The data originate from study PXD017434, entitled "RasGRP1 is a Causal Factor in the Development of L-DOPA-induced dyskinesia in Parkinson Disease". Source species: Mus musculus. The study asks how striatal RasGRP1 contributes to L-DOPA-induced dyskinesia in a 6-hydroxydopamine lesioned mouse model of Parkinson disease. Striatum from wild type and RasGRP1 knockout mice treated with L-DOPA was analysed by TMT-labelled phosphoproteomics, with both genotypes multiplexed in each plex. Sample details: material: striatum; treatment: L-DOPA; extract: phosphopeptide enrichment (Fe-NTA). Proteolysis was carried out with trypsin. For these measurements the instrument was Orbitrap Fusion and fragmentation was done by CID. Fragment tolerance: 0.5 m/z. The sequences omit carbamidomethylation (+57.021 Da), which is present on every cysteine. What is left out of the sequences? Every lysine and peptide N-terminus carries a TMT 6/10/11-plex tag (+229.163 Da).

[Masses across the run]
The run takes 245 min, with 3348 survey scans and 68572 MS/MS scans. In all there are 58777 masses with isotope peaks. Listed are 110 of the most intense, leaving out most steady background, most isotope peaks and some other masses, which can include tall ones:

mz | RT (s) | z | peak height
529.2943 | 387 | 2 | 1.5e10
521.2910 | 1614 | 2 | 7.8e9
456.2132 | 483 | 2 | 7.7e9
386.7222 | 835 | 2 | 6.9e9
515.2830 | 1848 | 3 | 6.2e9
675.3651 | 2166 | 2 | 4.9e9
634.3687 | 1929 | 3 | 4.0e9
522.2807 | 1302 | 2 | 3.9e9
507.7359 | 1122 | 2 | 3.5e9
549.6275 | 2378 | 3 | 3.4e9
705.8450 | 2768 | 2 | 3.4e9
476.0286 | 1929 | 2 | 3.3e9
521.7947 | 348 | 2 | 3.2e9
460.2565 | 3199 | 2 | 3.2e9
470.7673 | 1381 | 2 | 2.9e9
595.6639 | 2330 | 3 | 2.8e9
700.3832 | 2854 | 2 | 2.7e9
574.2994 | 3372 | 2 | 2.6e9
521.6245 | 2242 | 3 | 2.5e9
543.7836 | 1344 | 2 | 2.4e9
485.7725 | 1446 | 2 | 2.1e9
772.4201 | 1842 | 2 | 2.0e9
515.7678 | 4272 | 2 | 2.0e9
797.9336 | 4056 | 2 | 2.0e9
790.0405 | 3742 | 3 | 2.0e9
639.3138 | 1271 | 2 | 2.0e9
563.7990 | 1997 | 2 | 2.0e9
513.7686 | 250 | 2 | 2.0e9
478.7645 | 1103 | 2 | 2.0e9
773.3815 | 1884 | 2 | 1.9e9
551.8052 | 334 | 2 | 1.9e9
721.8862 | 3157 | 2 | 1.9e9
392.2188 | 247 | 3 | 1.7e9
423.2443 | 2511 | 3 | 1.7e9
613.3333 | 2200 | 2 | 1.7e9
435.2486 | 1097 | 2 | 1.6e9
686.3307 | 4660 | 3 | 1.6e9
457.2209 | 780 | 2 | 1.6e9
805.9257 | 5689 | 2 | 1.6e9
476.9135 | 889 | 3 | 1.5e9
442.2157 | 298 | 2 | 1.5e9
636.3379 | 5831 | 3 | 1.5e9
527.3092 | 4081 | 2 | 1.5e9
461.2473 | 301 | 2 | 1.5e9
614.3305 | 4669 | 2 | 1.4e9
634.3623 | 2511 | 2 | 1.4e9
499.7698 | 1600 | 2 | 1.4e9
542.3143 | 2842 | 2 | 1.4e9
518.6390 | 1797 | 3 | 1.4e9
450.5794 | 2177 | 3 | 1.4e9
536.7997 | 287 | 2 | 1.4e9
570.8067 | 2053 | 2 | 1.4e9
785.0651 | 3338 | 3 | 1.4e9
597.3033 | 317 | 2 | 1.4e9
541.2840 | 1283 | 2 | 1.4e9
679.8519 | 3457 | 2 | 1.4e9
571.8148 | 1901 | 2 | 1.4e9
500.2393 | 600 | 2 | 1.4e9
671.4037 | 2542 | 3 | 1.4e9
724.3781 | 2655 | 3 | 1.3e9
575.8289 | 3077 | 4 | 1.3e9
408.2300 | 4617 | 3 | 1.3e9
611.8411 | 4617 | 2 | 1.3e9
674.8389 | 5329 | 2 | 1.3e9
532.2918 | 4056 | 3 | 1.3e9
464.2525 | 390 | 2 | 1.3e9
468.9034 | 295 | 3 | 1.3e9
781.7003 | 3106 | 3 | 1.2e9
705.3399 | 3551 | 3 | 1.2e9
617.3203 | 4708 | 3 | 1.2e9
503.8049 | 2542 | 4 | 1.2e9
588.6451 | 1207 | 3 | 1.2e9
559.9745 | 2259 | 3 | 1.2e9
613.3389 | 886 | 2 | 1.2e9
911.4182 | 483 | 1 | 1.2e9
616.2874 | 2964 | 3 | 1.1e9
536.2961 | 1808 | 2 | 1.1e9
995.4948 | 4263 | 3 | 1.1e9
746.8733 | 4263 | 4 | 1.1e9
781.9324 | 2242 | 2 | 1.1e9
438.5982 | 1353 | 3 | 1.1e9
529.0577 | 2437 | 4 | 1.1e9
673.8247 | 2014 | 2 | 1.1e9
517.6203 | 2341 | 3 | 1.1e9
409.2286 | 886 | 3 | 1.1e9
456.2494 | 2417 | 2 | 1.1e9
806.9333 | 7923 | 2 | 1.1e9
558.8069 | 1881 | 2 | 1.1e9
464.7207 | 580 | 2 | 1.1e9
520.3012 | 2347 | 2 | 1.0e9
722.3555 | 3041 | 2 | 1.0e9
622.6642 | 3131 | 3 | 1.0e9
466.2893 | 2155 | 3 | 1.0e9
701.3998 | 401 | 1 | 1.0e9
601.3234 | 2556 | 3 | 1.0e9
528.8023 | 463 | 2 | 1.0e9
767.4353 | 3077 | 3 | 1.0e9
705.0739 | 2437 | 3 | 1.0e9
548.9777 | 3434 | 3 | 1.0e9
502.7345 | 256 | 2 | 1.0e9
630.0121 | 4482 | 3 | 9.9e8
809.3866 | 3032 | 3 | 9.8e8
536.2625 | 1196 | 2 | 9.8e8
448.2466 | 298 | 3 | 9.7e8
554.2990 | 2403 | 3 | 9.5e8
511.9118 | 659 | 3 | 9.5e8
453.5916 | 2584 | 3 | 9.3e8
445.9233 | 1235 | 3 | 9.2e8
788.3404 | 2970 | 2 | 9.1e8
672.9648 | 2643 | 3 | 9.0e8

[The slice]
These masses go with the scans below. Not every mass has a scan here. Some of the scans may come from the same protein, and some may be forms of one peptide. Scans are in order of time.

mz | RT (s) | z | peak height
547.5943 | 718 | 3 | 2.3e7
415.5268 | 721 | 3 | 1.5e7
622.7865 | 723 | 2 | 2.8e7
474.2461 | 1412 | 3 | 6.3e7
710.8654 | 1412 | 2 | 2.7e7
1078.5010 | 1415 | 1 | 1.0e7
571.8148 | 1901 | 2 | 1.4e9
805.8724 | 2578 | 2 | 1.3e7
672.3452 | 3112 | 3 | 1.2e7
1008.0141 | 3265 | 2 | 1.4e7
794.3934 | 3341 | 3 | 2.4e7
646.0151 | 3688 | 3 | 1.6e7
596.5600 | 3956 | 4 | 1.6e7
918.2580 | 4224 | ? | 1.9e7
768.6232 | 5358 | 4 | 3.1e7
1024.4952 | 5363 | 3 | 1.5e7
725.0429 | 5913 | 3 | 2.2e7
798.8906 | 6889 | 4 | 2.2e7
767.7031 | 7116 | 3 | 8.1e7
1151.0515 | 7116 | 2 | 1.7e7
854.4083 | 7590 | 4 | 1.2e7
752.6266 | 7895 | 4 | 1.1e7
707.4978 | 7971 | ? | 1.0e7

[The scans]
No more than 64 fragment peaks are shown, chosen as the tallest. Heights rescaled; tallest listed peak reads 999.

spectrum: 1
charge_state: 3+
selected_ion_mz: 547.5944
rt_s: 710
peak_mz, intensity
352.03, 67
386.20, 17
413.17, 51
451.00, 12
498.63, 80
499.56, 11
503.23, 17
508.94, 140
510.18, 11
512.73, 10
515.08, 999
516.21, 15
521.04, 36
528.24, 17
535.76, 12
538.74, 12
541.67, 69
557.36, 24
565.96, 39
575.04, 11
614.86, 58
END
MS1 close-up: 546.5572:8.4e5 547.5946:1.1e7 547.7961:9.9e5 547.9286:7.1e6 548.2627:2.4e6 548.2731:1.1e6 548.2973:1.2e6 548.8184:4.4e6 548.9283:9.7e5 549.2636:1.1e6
Possible sequences:
- KDS[+79.9663]EDDHTR	confident, 99%
Assignments:
413.17 y3
515.08 precursor-H3PO4+++
541.67 precursor-H2O+++
557.36 b5++
565.96 b6-H3PO4++
614.86 b6++

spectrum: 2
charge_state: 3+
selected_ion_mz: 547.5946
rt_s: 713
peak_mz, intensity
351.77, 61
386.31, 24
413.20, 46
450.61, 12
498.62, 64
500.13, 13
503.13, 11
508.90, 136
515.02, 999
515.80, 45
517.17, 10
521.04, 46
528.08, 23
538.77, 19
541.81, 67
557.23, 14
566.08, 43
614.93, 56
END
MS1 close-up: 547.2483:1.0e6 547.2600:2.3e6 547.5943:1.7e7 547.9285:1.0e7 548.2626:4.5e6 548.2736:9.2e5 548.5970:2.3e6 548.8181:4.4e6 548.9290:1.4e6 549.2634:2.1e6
Possible sequences:
- KDS[+79.9663]EDDHTR	confident, 99%
Assignments:
351.77 b2++
386.31 b3-H3PO4++
413.20 y3
515.02 precursor-H3PO4+++
566.08 b6-H3PO4++
614.93 b6++

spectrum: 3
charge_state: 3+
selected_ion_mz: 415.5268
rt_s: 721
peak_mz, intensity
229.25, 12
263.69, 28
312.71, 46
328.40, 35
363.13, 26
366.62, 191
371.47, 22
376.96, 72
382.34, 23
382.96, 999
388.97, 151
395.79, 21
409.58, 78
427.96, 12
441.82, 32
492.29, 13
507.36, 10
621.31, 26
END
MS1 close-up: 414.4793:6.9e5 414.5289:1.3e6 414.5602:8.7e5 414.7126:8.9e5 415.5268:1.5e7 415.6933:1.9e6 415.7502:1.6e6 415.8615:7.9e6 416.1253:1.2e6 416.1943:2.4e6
Possible sequences:
- ARS[+79.9663]EEMGR	confident, 99%
Assignments:
263.69 b3-H3PO4++
312.71 b3++
328.40 b4-H3PO4++
363.13 y3
382.96 precursor-H3PO4+++
441.82 b5++
492.29 y4
621.31 y5

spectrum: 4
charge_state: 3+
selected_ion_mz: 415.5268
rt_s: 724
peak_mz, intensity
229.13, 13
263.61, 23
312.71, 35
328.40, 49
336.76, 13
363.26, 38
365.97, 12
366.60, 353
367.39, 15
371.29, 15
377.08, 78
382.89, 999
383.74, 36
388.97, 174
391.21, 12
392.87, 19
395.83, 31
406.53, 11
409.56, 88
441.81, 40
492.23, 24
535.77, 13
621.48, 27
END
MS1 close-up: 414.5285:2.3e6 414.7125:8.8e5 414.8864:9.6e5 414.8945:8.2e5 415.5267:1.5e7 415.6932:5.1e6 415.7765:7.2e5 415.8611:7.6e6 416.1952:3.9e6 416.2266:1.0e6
Same precursor as scan 3 and at about the same time. Recurring here: that scan's b3++, b5++, y3, y4 and y5.
Possible sequences:
- ARS[+79.9663]EEMGR	confident, 99%
Assignments:
263.61 b3-H3PO4++
312.71 b3++
328.40 b4-H3PO4++
363.26 y3
382.89 precursor-H3PO4+++
409.56 precursor-H2O+++
441.81 b5++
492.23 y4
621.48 y5

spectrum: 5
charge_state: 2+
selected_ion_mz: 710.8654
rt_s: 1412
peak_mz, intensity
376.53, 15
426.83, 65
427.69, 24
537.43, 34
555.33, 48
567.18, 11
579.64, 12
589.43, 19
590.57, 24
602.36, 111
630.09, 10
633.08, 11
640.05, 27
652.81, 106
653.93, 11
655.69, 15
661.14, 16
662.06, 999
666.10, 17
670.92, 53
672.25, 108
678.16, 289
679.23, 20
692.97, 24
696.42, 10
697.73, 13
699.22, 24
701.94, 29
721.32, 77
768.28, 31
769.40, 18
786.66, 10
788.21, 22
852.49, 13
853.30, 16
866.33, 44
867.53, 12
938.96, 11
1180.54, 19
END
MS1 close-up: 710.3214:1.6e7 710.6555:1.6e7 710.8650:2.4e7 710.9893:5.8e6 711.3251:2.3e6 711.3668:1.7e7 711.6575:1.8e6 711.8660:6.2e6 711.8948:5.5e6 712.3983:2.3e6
Possible sequences:
- STHPS[+79.9663]PEK	confident, 99%
Assignments:
537.43 b3-H2O
555.33 b3
602.36 y3
662.06 precursor-H3PO4++
701.94 precursor-H2O++
721.32 b5-H3PO4
866.33 y5

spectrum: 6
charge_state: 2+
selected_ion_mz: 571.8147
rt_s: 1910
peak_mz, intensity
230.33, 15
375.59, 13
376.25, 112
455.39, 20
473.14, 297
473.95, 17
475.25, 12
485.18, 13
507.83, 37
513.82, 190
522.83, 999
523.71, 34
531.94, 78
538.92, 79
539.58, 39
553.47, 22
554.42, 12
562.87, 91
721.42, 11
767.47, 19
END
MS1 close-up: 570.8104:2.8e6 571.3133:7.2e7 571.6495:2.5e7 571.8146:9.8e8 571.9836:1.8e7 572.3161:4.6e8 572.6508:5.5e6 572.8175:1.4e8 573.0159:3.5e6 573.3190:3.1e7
Possible sequences: no confident match

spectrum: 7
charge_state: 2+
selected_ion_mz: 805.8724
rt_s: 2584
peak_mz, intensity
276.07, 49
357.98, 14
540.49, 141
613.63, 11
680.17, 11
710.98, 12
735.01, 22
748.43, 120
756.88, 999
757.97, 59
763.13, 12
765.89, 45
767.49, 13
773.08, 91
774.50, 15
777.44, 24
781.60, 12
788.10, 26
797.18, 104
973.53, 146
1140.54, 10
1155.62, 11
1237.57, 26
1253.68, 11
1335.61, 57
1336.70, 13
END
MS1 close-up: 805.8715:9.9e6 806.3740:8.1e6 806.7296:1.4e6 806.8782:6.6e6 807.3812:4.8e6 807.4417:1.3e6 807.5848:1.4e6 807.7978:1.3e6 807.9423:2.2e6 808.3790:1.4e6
Possible sequences:
- QLS[+79.9663]PNGGQEDTR	probable, 90%
Assignments:
276.07 y2
540.49 b3-H3PO4
756.88 precursor-H3PO4++
797.18 precursor-H2O++
973.53 y9
1155.62 y11-H3PO4
1237.57 b10-H3PO4
1335.61 b10
1336.70 b10 isotope

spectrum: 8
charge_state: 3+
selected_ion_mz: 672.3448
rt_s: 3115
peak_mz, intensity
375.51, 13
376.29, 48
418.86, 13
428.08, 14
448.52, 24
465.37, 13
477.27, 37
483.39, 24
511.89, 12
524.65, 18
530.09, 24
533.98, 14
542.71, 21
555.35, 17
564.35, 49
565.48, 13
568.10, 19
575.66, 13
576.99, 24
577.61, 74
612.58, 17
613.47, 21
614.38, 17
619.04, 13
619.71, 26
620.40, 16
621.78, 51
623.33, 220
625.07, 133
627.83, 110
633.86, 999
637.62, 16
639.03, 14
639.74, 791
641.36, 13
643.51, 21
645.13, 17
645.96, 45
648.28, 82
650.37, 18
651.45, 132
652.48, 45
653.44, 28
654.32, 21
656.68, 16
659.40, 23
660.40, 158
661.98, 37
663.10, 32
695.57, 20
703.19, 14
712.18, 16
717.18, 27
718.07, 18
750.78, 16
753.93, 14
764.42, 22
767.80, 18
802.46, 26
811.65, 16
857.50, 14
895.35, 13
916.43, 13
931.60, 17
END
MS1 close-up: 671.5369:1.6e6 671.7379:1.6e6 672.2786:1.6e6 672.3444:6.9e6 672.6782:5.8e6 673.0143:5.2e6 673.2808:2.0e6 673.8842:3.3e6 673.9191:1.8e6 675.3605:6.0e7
Possible sequences:
- ISQHGGSSTS[+79.9663]LSSTK	possible, 55%
- ISQHGGSS[+79.9663]TSLSSTK	unlikely, 25%
- ISQHGGS[+79.9663]STSLSSTK	unlikely, 10%
- ISQHGGSST[+79.9663]SLSSTK	unlikely, 5%
Assignments, assuming the first:
376.29 y1
477.27 y2
542.71 b9++
564.35 y3
565.48 y3 isotope
577.61 b10-H3PO4++
623.33 y10-H2O++
633.86 b11-H3PO4++
639.74 precursor-H3PO4+++
651.45 y4
652.48 y4 isotope
695.57 b4
764.42 y5

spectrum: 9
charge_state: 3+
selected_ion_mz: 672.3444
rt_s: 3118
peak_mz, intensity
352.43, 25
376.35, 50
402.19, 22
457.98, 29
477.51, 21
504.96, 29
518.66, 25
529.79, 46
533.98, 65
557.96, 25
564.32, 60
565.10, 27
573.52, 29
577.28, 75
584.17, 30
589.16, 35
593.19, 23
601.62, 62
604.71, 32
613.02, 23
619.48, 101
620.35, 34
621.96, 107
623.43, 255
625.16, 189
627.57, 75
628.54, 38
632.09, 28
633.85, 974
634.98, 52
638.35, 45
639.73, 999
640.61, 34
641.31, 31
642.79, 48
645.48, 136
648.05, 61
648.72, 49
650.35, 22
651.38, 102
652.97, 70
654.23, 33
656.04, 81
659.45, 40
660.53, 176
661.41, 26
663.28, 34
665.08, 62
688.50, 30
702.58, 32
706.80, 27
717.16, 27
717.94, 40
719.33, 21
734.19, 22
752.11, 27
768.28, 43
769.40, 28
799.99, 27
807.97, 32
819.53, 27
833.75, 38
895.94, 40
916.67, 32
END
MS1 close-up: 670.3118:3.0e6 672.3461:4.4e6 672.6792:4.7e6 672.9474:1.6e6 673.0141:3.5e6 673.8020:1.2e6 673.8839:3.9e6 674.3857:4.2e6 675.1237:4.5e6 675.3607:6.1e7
Possible sequences:
- ISQHGGSSTS[+79.9663]LSSTK	unlikely, 25%
- ISQHGGSS[+79.9663]TSLSSTK	unlikely, 20%
- ISQHGGS[+79.9663]STSLSSTK	unlikely, 15%
- ISQHGGSST[+79.9663]SLSSTK	unlikely, 15%
- another sequence or form	unlikely, 25%
Assignments, assuming the first:
376.35 y1
564.32 y3
577.28 b10-H3PO4++
623.43 y10-H2O++
633.85 b11-H3PO4++
639.73 precursor-H3PO4+++
651.38 y4
660.53 y11++

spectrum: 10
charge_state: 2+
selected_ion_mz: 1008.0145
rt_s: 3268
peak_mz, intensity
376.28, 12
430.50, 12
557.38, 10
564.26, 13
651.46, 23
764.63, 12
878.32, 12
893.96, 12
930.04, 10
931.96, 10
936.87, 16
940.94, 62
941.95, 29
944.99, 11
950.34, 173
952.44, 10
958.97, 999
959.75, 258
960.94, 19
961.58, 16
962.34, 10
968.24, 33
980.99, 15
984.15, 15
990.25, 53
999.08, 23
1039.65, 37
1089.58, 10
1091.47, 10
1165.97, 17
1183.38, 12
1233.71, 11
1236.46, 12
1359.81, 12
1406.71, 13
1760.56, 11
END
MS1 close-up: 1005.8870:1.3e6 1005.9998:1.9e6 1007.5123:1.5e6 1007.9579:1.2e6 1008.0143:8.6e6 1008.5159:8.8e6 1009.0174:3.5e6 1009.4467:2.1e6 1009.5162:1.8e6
Possible sequences:
- ISQHGGS[+79.9663]STSLSSTK	likely, 75%
- IS[+79.9663]QHGGSSTSLSSTK	unlikely, 15%
- ISQHGGSS[+79.9663]TSLSSTK	unlikely, 5%
Assignments, assuming the first:
651.46 y4
958.97 precursor-H3PO4++
999.08 precursor-H2O++
1039.65 y8
1359.81 y12-H3PO4

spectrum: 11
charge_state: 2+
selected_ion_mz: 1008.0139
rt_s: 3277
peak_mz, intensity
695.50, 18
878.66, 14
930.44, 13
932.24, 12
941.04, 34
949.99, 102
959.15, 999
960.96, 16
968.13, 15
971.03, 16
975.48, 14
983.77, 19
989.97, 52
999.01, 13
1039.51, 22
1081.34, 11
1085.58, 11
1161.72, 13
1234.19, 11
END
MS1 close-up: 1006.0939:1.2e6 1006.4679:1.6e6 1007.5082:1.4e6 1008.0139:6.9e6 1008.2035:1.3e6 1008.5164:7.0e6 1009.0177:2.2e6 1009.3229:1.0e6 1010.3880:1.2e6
Possible sequences:
- ISQHGGS[+79.9663]STSLSSTK	unlikely, 30%
- ISQHGGSSTS[+79.9663]LSSTK	unlikely, 5%
- ISQHGGSSTSLS[+79.9663]STK	unlikely, 5%
- ISQHGGSSTSLSS[+79.9663]TK	unlikely, 5%
- another sequence or form	possible, 55%
Assignments, assuming the first:
959.15 precursor-H3PO4++
1039.51 y8

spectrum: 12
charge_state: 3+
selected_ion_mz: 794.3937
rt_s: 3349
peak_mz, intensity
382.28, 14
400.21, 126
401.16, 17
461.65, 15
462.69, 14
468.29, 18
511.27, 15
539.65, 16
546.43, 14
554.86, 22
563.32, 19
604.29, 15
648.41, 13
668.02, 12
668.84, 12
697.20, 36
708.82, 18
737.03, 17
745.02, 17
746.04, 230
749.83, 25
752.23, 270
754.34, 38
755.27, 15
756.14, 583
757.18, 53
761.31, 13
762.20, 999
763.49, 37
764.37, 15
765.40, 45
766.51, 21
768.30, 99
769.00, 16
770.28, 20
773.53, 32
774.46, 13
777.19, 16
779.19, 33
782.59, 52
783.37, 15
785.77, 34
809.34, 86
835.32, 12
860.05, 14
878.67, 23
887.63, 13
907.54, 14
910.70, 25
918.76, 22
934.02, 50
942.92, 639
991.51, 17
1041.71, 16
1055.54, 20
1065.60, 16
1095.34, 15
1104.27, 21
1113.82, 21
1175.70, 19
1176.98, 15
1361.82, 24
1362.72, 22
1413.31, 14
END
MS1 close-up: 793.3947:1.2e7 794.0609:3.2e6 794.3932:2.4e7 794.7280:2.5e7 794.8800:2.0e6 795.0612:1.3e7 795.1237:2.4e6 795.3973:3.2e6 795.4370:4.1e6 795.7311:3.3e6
Possible sequences:
- TVVSSGSAAGEGEVRPST[+79.9663]PQR	probable, 90%
- TVVSSGSAAGEGEVRPS[+79.9663]TPQR	unlikely, 10%
Assignments, assuming the first:
400.21 y3
401.16 y3 isotope
697.20 y12++
762.20 precursor-H3PO4+++
765.40 y6
766.51 y6 isotope
768.30 y14++
809.34 b15++
942.92 b18-H3PO4++
1055.54 b20-H3PO4++
1104.27 b20++
1361.82 b13
1362.72 b13 isotope

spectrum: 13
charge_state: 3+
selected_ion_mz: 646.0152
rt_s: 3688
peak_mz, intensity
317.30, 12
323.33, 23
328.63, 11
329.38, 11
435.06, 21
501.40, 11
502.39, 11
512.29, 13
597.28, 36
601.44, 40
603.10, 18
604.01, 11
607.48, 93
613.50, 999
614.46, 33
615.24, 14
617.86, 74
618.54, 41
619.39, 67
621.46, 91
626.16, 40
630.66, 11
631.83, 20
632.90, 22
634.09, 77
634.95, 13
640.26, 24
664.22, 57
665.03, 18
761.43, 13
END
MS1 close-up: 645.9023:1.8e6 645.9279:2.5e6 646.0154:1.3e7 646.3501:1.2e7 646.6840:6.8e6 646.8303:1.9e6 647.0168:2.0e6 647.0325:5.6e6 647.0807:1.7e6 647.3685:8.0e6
Possible sequences:
- SPSPSPTS[+79.9663]PGSLRK	possible, 40%
- SPSPSPTSPGS[+79.9663]LRK	unlikely, 25%
- SPSPS[+79.9663]PTSPGSLRK	unlikely, 15%
- SPSPSPT[+79.9663]SPGSLRK	unlikely, 5%
- another sequence or form	unlikely, 15%
Assignments, assuming the first:
323.33 y3++
597.28 b11-H3PO4++
613.50 precursor-H3PO4+++
640.26 precursor-H2O+++

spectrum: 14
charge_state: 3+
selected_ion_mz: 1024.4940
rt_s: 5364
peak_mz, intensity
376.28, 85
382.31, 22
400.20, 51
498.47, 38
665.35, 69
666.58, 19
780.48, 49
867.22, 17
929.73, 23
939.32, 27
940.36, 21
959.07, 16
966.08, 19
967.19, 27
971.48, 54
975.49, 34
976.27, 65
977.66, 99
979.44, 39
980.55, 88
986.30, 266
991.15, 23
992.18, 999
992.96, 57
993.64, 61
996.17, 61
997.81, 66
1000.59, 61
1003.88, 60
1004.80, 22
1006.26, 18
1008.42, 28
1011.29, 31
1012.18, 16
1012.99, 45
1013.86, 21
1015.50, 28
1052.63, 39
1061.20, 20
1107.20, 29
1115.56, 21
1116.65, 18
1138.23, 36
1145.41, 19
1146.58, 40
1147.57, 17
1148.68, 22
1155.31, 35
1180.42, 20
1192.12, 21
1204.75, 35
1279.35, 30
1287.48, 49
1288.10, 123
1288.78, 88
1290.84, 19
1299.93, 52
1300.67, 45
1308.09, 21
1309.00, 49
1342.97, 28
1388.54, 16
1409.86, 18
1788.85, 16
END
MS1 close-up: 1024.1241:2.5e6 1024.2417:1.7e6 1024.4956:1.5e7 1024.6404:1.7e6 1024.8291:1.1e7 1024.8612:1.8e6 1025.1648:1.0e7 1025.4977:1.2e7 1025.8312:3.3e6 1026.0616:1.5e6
Possible sequences:
- TS[+79.9663]PTSGEGTRPGGIIHVYGDDSSDK	likely, 80%
- T[+79.9663]SPTSGEGTRPGGIIHVYGDDSSDK	unlikely, 5%
- another sequence or form	unlikely, 15%
Assignments, assuming the first:
376.28 y1
400.20 b2-H3PO4
665.35 y4
992.18 precursor-H3PO4+++
1008.42 b8-H2O
1115.56 y8
1116.65 y8 isotope
1146.58 b20++
1155.31 b21-H3PO4++
1288.10 y23++
1299.93 b24-H3PO4++
1788.85 y15

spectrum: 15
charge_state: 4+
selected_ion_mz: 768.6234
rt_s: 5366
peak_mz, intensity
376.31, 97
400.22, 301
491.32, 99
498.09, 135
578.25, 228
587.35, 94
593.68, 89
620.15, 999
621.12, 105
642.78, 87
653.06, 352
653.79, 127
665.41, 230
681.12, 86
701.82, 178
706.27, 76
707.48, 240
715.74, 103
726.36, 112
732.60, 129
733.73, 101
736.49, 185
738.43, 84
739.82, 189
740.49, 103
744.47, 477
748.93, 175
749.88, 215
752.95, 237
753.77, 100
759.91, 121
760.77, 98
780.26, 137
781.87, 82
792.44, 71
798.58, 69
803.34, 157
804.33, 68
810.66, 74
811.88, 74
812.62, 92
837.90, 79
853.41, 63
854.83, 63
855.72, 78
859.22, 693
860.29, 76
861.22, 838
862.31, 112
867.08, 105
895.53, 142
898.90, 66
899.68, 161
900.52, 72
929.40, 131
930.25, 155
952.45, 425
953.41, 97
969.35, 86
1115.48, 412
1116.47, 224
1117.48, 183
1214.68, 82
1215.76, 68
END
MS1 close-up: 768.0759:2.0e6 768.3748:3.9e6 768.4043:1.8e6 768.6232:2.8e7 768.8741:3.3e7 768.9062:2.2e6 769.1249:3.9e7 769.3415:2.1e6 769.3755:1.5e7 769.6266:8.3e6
Possible sequences:
- TS[+79.9663]PTSGEGTRPGGIIHVYGDDSSDK	likely, 70%
- T[+79.9663]SPTSGEGTRPGGIIHVYGDDSSDK	unlikely, 20%
- TSPTS[+79.9663]GEGTRPGGIIHVYGDDSSDK	unlikely, 5%
Assignments, assuming the first:
376.31 y1
400.22 b2-H3PO4
491.32 y2
498.09 b2
578.25 y3
620.15 b16+++
653.06 b17+++
665.41 y4
707.48 b18+++
744.47 precursor-H3PO4++++
780.26 y5
803.34 b21+++
859.22 y23+++
861.22 b15++ or b23+++
895.53 y6
899.68 b24+++
929.40 b16++
930.25 b17-H3PO4++
952.45 y7
953.41 y7 isotope
969.35 b7
1115.48 y8
1214.68 y9
1215.76 y9 isotope

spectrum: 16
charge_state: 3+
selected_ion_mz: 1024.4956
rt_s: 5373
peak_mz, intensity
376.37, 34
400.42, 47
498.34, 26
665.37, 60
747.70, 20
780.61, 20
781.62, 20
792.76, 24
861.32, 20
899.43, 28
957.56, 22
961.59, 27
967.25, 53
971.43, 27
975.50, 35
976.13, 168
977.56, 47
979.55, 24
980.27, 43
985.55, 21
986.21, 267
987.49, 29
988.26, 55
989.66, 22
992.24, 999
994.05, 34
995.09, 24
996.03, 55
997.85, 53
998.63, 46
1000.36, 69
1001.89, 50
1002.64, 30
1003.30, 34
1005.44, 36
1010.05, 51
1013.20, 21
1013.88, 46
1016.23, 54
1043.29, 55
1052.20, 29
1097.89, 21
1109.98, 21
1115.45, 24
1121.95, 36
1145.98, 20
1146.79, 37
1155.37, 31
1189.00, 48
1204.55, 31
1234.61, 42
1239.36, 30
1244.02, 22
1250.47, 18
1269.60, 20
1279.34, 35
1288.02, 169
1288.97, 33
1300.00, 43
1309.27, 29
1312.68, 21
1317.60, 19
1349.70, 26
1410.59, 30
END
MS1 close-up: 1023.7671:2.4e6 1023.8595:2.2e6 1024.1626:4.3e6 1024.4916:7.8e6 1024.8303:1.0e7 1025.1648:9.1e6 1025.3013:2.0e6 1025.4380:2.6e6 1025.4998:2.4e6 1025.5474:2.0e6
Possible sequences:
- TS[+79.9663]PTSGEGTRPGGIIHVYGDDSSDK	likely, 75%
- T[+79.9663]SPTSGEGTRPGGIIHVYGDDSSDK	unlikely, 5%
- another sequence or form	unlikely, 20%
Assignments, assuming the first:
376.37 y1
498.34 b2
665.37 y4
992.24 precursor-H3PO4+++
1097.89 b20-H3PO4++
1115.45 y8
1146.79 b20++
1155.37 b21-H3PO4++
1288.02 y23++

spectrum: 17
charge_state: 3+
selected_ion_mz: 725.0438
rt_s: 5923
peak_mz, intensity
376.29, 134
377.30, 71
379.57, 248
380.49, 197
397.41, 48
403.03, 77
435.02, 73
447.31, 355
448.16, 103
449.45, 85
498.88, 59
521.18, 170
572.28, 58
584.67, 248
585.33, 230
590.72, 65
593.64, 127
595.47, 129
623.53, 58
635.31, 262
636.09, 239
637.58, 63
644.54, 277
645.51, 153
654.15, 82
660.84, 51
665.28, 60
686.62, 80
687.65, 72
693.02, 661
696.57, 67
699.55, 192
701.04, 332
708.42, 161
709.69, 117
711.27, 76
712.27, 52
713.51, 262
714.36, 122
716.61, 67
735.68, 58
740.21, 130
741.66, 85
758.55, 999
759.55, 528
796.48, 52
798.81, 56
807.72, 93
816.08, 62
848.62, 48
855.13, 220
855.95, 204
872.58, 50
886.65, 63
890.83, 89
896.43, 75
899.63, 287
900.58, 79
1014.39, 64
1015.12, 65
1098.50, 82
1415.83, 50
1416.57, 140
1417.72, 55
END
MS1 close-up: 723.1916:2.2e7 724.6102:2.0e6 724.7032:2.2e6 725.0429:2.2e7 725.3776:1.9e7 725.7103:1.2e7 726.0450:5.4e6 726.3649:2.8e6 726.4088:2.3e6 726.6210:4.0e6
Possible sequences:
- SES[+79.9663]NSSITATQPTLAK	unlikely, 30%
- SESNS[+79.9663]SITATQPTLAK	unlikely, 20%
- S[+79.9663]ESNSSITATQPTLAK	unlikely, 15%
- SESNSS[+79.9663]ITATQPTLAK	unlikely, 15%
- another sequence or form	unlikely, 20%
Assignments, assuming the first:
376.29 y1
447.31 y2
448.16 y2 isotope
584.67 b9-H2O++
593.64 b9++
595.47 b10-H3PO4++
635.31 b10-H2O++
644.54 b10++
699.55 b11-H2O++
758.55 y5
759.55 y5 isotope
807.72 b13++
855.13 b14-H2O++
886.65 y6
899.63 b15++
1014.39 b7

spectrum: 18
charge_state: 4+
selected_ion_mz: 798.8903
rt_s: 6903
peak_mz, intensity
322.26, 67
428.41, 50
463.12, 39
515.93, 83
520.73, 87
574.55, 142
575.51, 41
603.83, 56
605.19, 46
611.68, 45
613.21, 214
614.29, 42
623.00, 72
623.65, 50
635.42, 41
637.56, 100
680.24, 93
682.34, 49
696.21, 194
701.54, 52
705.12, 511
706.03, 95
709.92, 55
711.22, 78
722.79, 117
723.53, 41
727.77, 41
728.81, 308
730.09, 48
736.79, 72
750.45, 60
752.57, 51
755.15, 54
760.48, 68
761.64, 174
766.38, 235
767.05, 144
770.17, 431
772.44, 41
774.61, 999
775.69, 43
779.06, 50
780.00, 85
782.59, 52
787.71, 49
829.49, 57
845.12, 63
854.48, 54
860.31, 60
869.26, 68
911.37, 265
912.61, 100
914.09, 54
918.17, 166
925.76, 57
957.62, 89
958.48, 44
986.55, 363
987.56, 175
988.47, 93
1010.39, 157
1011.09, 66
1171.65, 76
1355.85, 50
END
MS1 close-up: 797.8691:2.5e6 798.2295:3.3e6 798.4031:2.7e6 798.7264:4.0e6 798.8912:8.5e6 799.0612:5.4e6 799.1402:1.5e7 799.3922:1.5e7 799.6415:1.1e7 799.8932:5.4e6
Possible sequences: none found

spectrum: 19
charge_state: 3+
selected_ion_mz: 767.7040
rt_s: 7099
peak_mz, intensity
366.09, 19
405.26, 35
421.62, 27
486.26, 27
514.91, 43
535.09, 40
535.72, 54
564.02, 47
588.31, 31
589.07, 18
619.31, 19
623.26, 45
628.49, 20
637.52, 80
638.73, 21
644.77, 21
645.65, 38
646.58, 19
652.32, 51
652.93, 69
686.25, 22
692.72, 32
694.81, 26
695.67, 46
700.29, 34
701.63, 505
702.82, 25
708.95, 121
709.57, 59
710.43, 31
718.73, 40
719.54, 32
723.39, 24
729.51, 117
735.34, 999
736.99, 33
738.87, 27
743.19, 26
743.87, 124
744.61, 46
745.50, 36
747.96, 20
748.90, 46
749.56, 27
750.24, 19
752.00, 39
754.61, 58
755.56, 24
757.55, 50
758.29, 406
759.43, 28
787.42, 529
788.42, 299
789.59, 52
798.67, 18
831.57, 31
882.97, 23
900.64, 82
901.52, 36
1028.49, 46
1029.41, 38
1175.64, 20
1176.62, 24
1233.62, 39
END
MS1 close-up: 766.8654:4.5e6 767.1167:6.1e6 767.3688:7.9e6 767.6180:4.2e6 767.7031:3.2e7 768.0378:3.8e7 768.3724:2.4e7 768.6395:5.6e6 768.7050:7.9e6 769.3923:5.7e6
Possible sequences:
- REES[+79.9663]EEGFQIPATITER	confident, 99%
Assignments:
405.26 y3
421.62 b5-H3PO4++
486.26 b6-H3PO4++
619.31 y5
652.32 b9-H3PO4++
701.63 b9++
708.95 b10-H3PO4++
735.34 precursor-H3PO4+++
757.55 b11-H3PO4++
758.29 b10++
787.42 y7
788.42 y7 isotope
900.64 y8
901.52 y8 isotope

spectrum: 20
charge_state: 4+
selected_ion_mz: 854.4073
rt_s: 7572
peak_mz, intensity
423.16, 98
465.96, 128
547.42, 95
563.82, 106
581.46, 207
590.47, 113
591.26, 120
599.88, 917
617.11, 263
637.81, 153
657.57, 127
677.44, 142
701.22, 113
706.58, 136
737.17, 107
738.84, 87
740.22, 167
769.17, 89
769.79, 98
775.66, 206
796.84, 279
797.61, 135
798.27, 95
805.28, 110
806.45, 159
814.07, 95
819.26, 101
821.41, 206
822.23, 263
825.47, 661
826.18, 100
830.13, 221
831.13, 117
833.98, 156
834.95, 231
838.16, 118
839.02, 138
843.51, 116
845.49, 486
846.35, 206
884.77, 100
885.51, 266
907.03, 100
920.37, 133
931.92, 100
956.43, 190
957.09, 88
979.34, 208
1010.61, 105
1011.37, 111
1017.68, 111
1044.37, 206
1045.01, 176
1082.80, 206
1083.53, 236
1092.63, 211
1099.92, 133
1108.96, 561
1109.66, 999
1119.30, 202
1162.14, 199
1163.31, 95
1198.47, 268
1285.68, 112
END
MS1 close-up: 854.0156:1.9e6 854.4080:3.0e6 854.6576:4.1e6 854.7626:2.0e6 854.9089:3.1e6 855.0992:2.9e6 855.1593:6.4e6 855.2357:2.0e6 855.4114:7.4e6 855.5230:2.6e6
Possible sequences:
- FTIDSDAISASS[+79.9663]PEKEPQQPAGGGDTDR	likely, 65%
- FTIDSDAISAS[+79.9663]SPEKEPQQPAGGGDTDR	unlikely, 15%
- FTIDSDAIS[+79.9663]ASSPEKEPQQPAGGGDTDR	unlikely, 10%
Assignments, assuming the first:
591.26 b3
599.88 y12++
677.44 y7
706.58 b4
830.13 precursor-H3PO4++++
845.49 y9
846.35 y9 isotope
956.43 y10-NH3 or y16++
979.34 b7
1092.63 b8
1108.96 b16++ or b17-H3PO4++
1162.14 y20++
1198.47 y12

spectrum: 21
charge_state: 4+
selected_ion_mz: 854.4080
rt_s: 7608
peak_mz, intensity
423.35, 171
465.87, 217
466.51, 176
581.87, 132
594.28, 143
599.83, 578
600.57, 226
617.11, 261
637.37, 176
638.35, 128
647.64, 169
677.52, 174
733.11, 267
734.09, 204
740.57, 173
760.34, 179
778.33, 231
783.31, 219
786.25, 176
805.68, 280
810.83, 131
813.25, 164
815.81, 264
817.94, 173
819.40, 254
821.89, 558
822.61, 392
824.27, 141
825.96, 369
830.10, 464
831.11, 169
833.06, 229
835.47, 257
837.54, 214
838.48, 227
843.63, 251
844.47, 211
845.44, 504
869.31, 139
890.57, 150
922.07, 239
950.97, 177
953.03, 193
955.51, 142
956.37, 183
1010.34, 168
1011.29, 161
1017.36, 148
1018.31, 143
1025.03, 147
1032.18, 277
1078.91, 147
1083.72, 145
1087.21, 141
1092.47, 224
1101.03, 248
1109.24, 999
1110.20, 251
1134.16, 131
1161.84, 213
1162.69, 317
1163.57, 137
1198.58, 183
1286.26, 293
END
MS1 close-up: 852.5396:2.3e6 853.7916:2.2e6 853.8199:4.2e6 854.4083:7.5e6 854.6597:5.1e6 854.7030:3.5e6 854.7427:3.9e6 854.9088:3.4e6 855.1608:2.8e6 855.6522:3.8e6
Possible sequences:
- FTIDSDAISASS[+79.9663]PEKEPQQPAGGGDTDR	unlikely, 30%
- FTIDSDAIS[+79.9663]ASSPEKEPQQPAGGGDTDR	unlikely, 10%
- FTIDSDAISAS[+79.9663]SPEKEPQQPAGGGDTDR	unlikely, 10%
- FT[+79.9663]IDSDAISASSPEKEPQQPAGGGDTDR	unlikely, 5%
- another sequence or form	possible, 45%
Assignments, assuming the first:
423.35 y9++
599.83 y12++
830.10 precursor-H3PO4++++
845.44 y9
956.37 y10-NH3 or y16++
1092.47 b8
1109.24 b16++
1198.58 y12

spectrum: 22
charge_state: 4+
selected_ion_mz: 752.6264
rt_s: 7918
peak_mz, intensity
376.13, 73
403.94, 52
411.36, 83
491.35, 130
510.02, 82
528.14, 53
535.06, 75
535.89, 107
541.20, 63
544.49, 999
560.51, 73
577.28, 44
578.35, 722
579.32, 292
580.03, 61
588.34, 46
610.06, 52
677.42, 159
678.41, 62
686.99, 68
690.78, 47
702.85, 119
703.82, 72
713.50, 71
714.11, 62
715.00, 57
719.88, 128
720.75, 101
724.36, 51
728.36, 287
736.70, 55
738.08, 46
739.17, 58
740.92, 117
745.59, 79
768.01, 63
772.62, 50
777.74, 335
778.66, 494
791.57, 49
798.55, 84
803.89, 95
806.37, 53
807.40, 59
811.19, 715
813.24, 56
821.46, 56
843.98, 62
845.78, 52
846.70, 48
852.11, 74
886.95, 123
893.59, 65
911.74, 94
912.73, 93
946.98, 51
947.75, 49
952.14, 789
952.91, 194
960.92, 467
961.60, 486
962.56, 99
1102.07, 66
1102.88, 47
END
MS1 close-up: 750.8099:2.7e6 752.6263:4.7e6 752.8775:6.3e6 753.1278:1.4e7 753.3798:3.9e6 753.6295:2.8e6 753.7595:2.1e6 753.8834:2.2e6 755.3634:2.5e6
Possible sequences:
- VQPEIEELDRS[+79.9663]PSMPGQQVSDK	likely, 80%
- VQPEIEELDRSPS[+79.9663]MPGQQVSDK	unlikely, 15%
Assignments, assuming the first:
491.35 y2
544.49 y8++
578.35 y3
579.32 y3 isotope
677.42 y4
678.41 y4 isotope
719.88 b10++
728.36 precursor-H3PO4++++
803.89 b11++
852.11 b12++
952.14 b14-H2O++
960.92 b14++
1102.07 b17++

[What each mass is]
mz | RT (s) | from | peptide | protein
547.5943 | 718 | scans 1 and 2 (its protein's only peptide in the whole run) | KDS[+79.9663]EDDHTR | Nhsl1 (rests on one peptide)
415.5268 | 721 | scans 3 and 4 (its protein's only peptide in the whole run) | ARS[+79.9663]EEMGR | Usp8 (rests on one peptide)
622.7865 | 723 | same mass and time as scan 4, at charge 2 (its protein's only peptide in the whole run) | ARS[+79.9663]EEMGR | Usp8 (rests on one peptide)
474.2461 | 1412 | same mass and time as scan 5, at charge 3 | STHPS[+79.9663]PEK | Mapk8ip3
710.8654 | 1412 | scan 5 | STHPS[+79.9663]PEK | Mapk8ip3
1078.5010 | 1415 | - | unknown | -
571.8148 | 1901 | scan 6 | unknown | -
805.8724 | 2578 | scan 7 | QLS[+79.9663]PNGGQEDTR | Mapk8ip3
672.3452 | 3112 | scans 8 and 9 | ISQHGGSSTS[+79.9663]LSSTK (site uncertain) | Dclk1
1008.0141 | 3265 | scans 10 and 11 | ISQHGGS[+79.9663]STSLSSTK (site uncertain) | Dclk1
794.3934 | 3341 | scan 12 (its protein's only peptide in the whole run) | TVVSSGSAAGEGEVRPST[+79.9663]PQR (site uncertain) | Xkr4 (rests on one peptide)
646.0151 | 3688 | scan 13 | SPSPSPTS[+79.9663]PGSLRK (site uncertain) | Dclk1
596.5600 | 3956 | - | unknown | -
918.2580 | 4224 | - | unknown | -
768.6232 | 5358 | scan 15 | TS[+79.9663]PTSGEGTRPGGIIHVYGDDSSDK (site uncertain) | Mapk8ip3
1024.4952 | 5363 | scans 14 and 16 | TS[+79.9663]PTSGEGTRPGGIIHVYGDDSSDK (site uncertain) | Mapk8ip3
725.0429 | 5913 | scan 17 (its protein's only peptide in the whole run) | SES[+79.9663]NSSITATQPTLAK (site uncertain) | Dst (rests on one peptide)
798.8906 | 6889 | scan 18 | unknown | -
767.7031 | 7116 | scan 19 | REES[+79.9663]EEGFQIPATITER | Dclk1
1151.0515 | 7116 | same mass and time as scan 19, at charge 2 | REES[+79.9663]EEGFQIPATITER | Dclk1
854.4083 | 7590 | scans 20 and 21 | FTIDSDAISASS[+79.9663]PEKEPQQPAGGGDTDR (site uncertain) | Tiam1
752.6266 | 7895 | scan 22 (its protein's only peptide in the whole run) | VQPEIEELDRS[+79.9663]PSMPGQQVSDK (site uncertain) | Syt5 (rests on one peptide)
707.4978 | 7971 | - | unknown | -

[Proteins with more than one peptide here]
- Scans 5, 7, 14, 15 and 16: 3 peptides of C-Jun-amino-terminal kinase-interacting protein 3 (Mapk8ip3, Q9ESN9). These scans cover residues 675-686, 751-758 and 1191-1215 of its 1337 residues.
- Scans 8, 10, 13 and 19: 3 peptides of Serine/threonine-protein kinase DCLK1 (Dclk1, Q9JLM8). These scans cover residues 330-343, 346-360 and 389-405 of its 756 residues. Scans 9 and 11 may belong here too.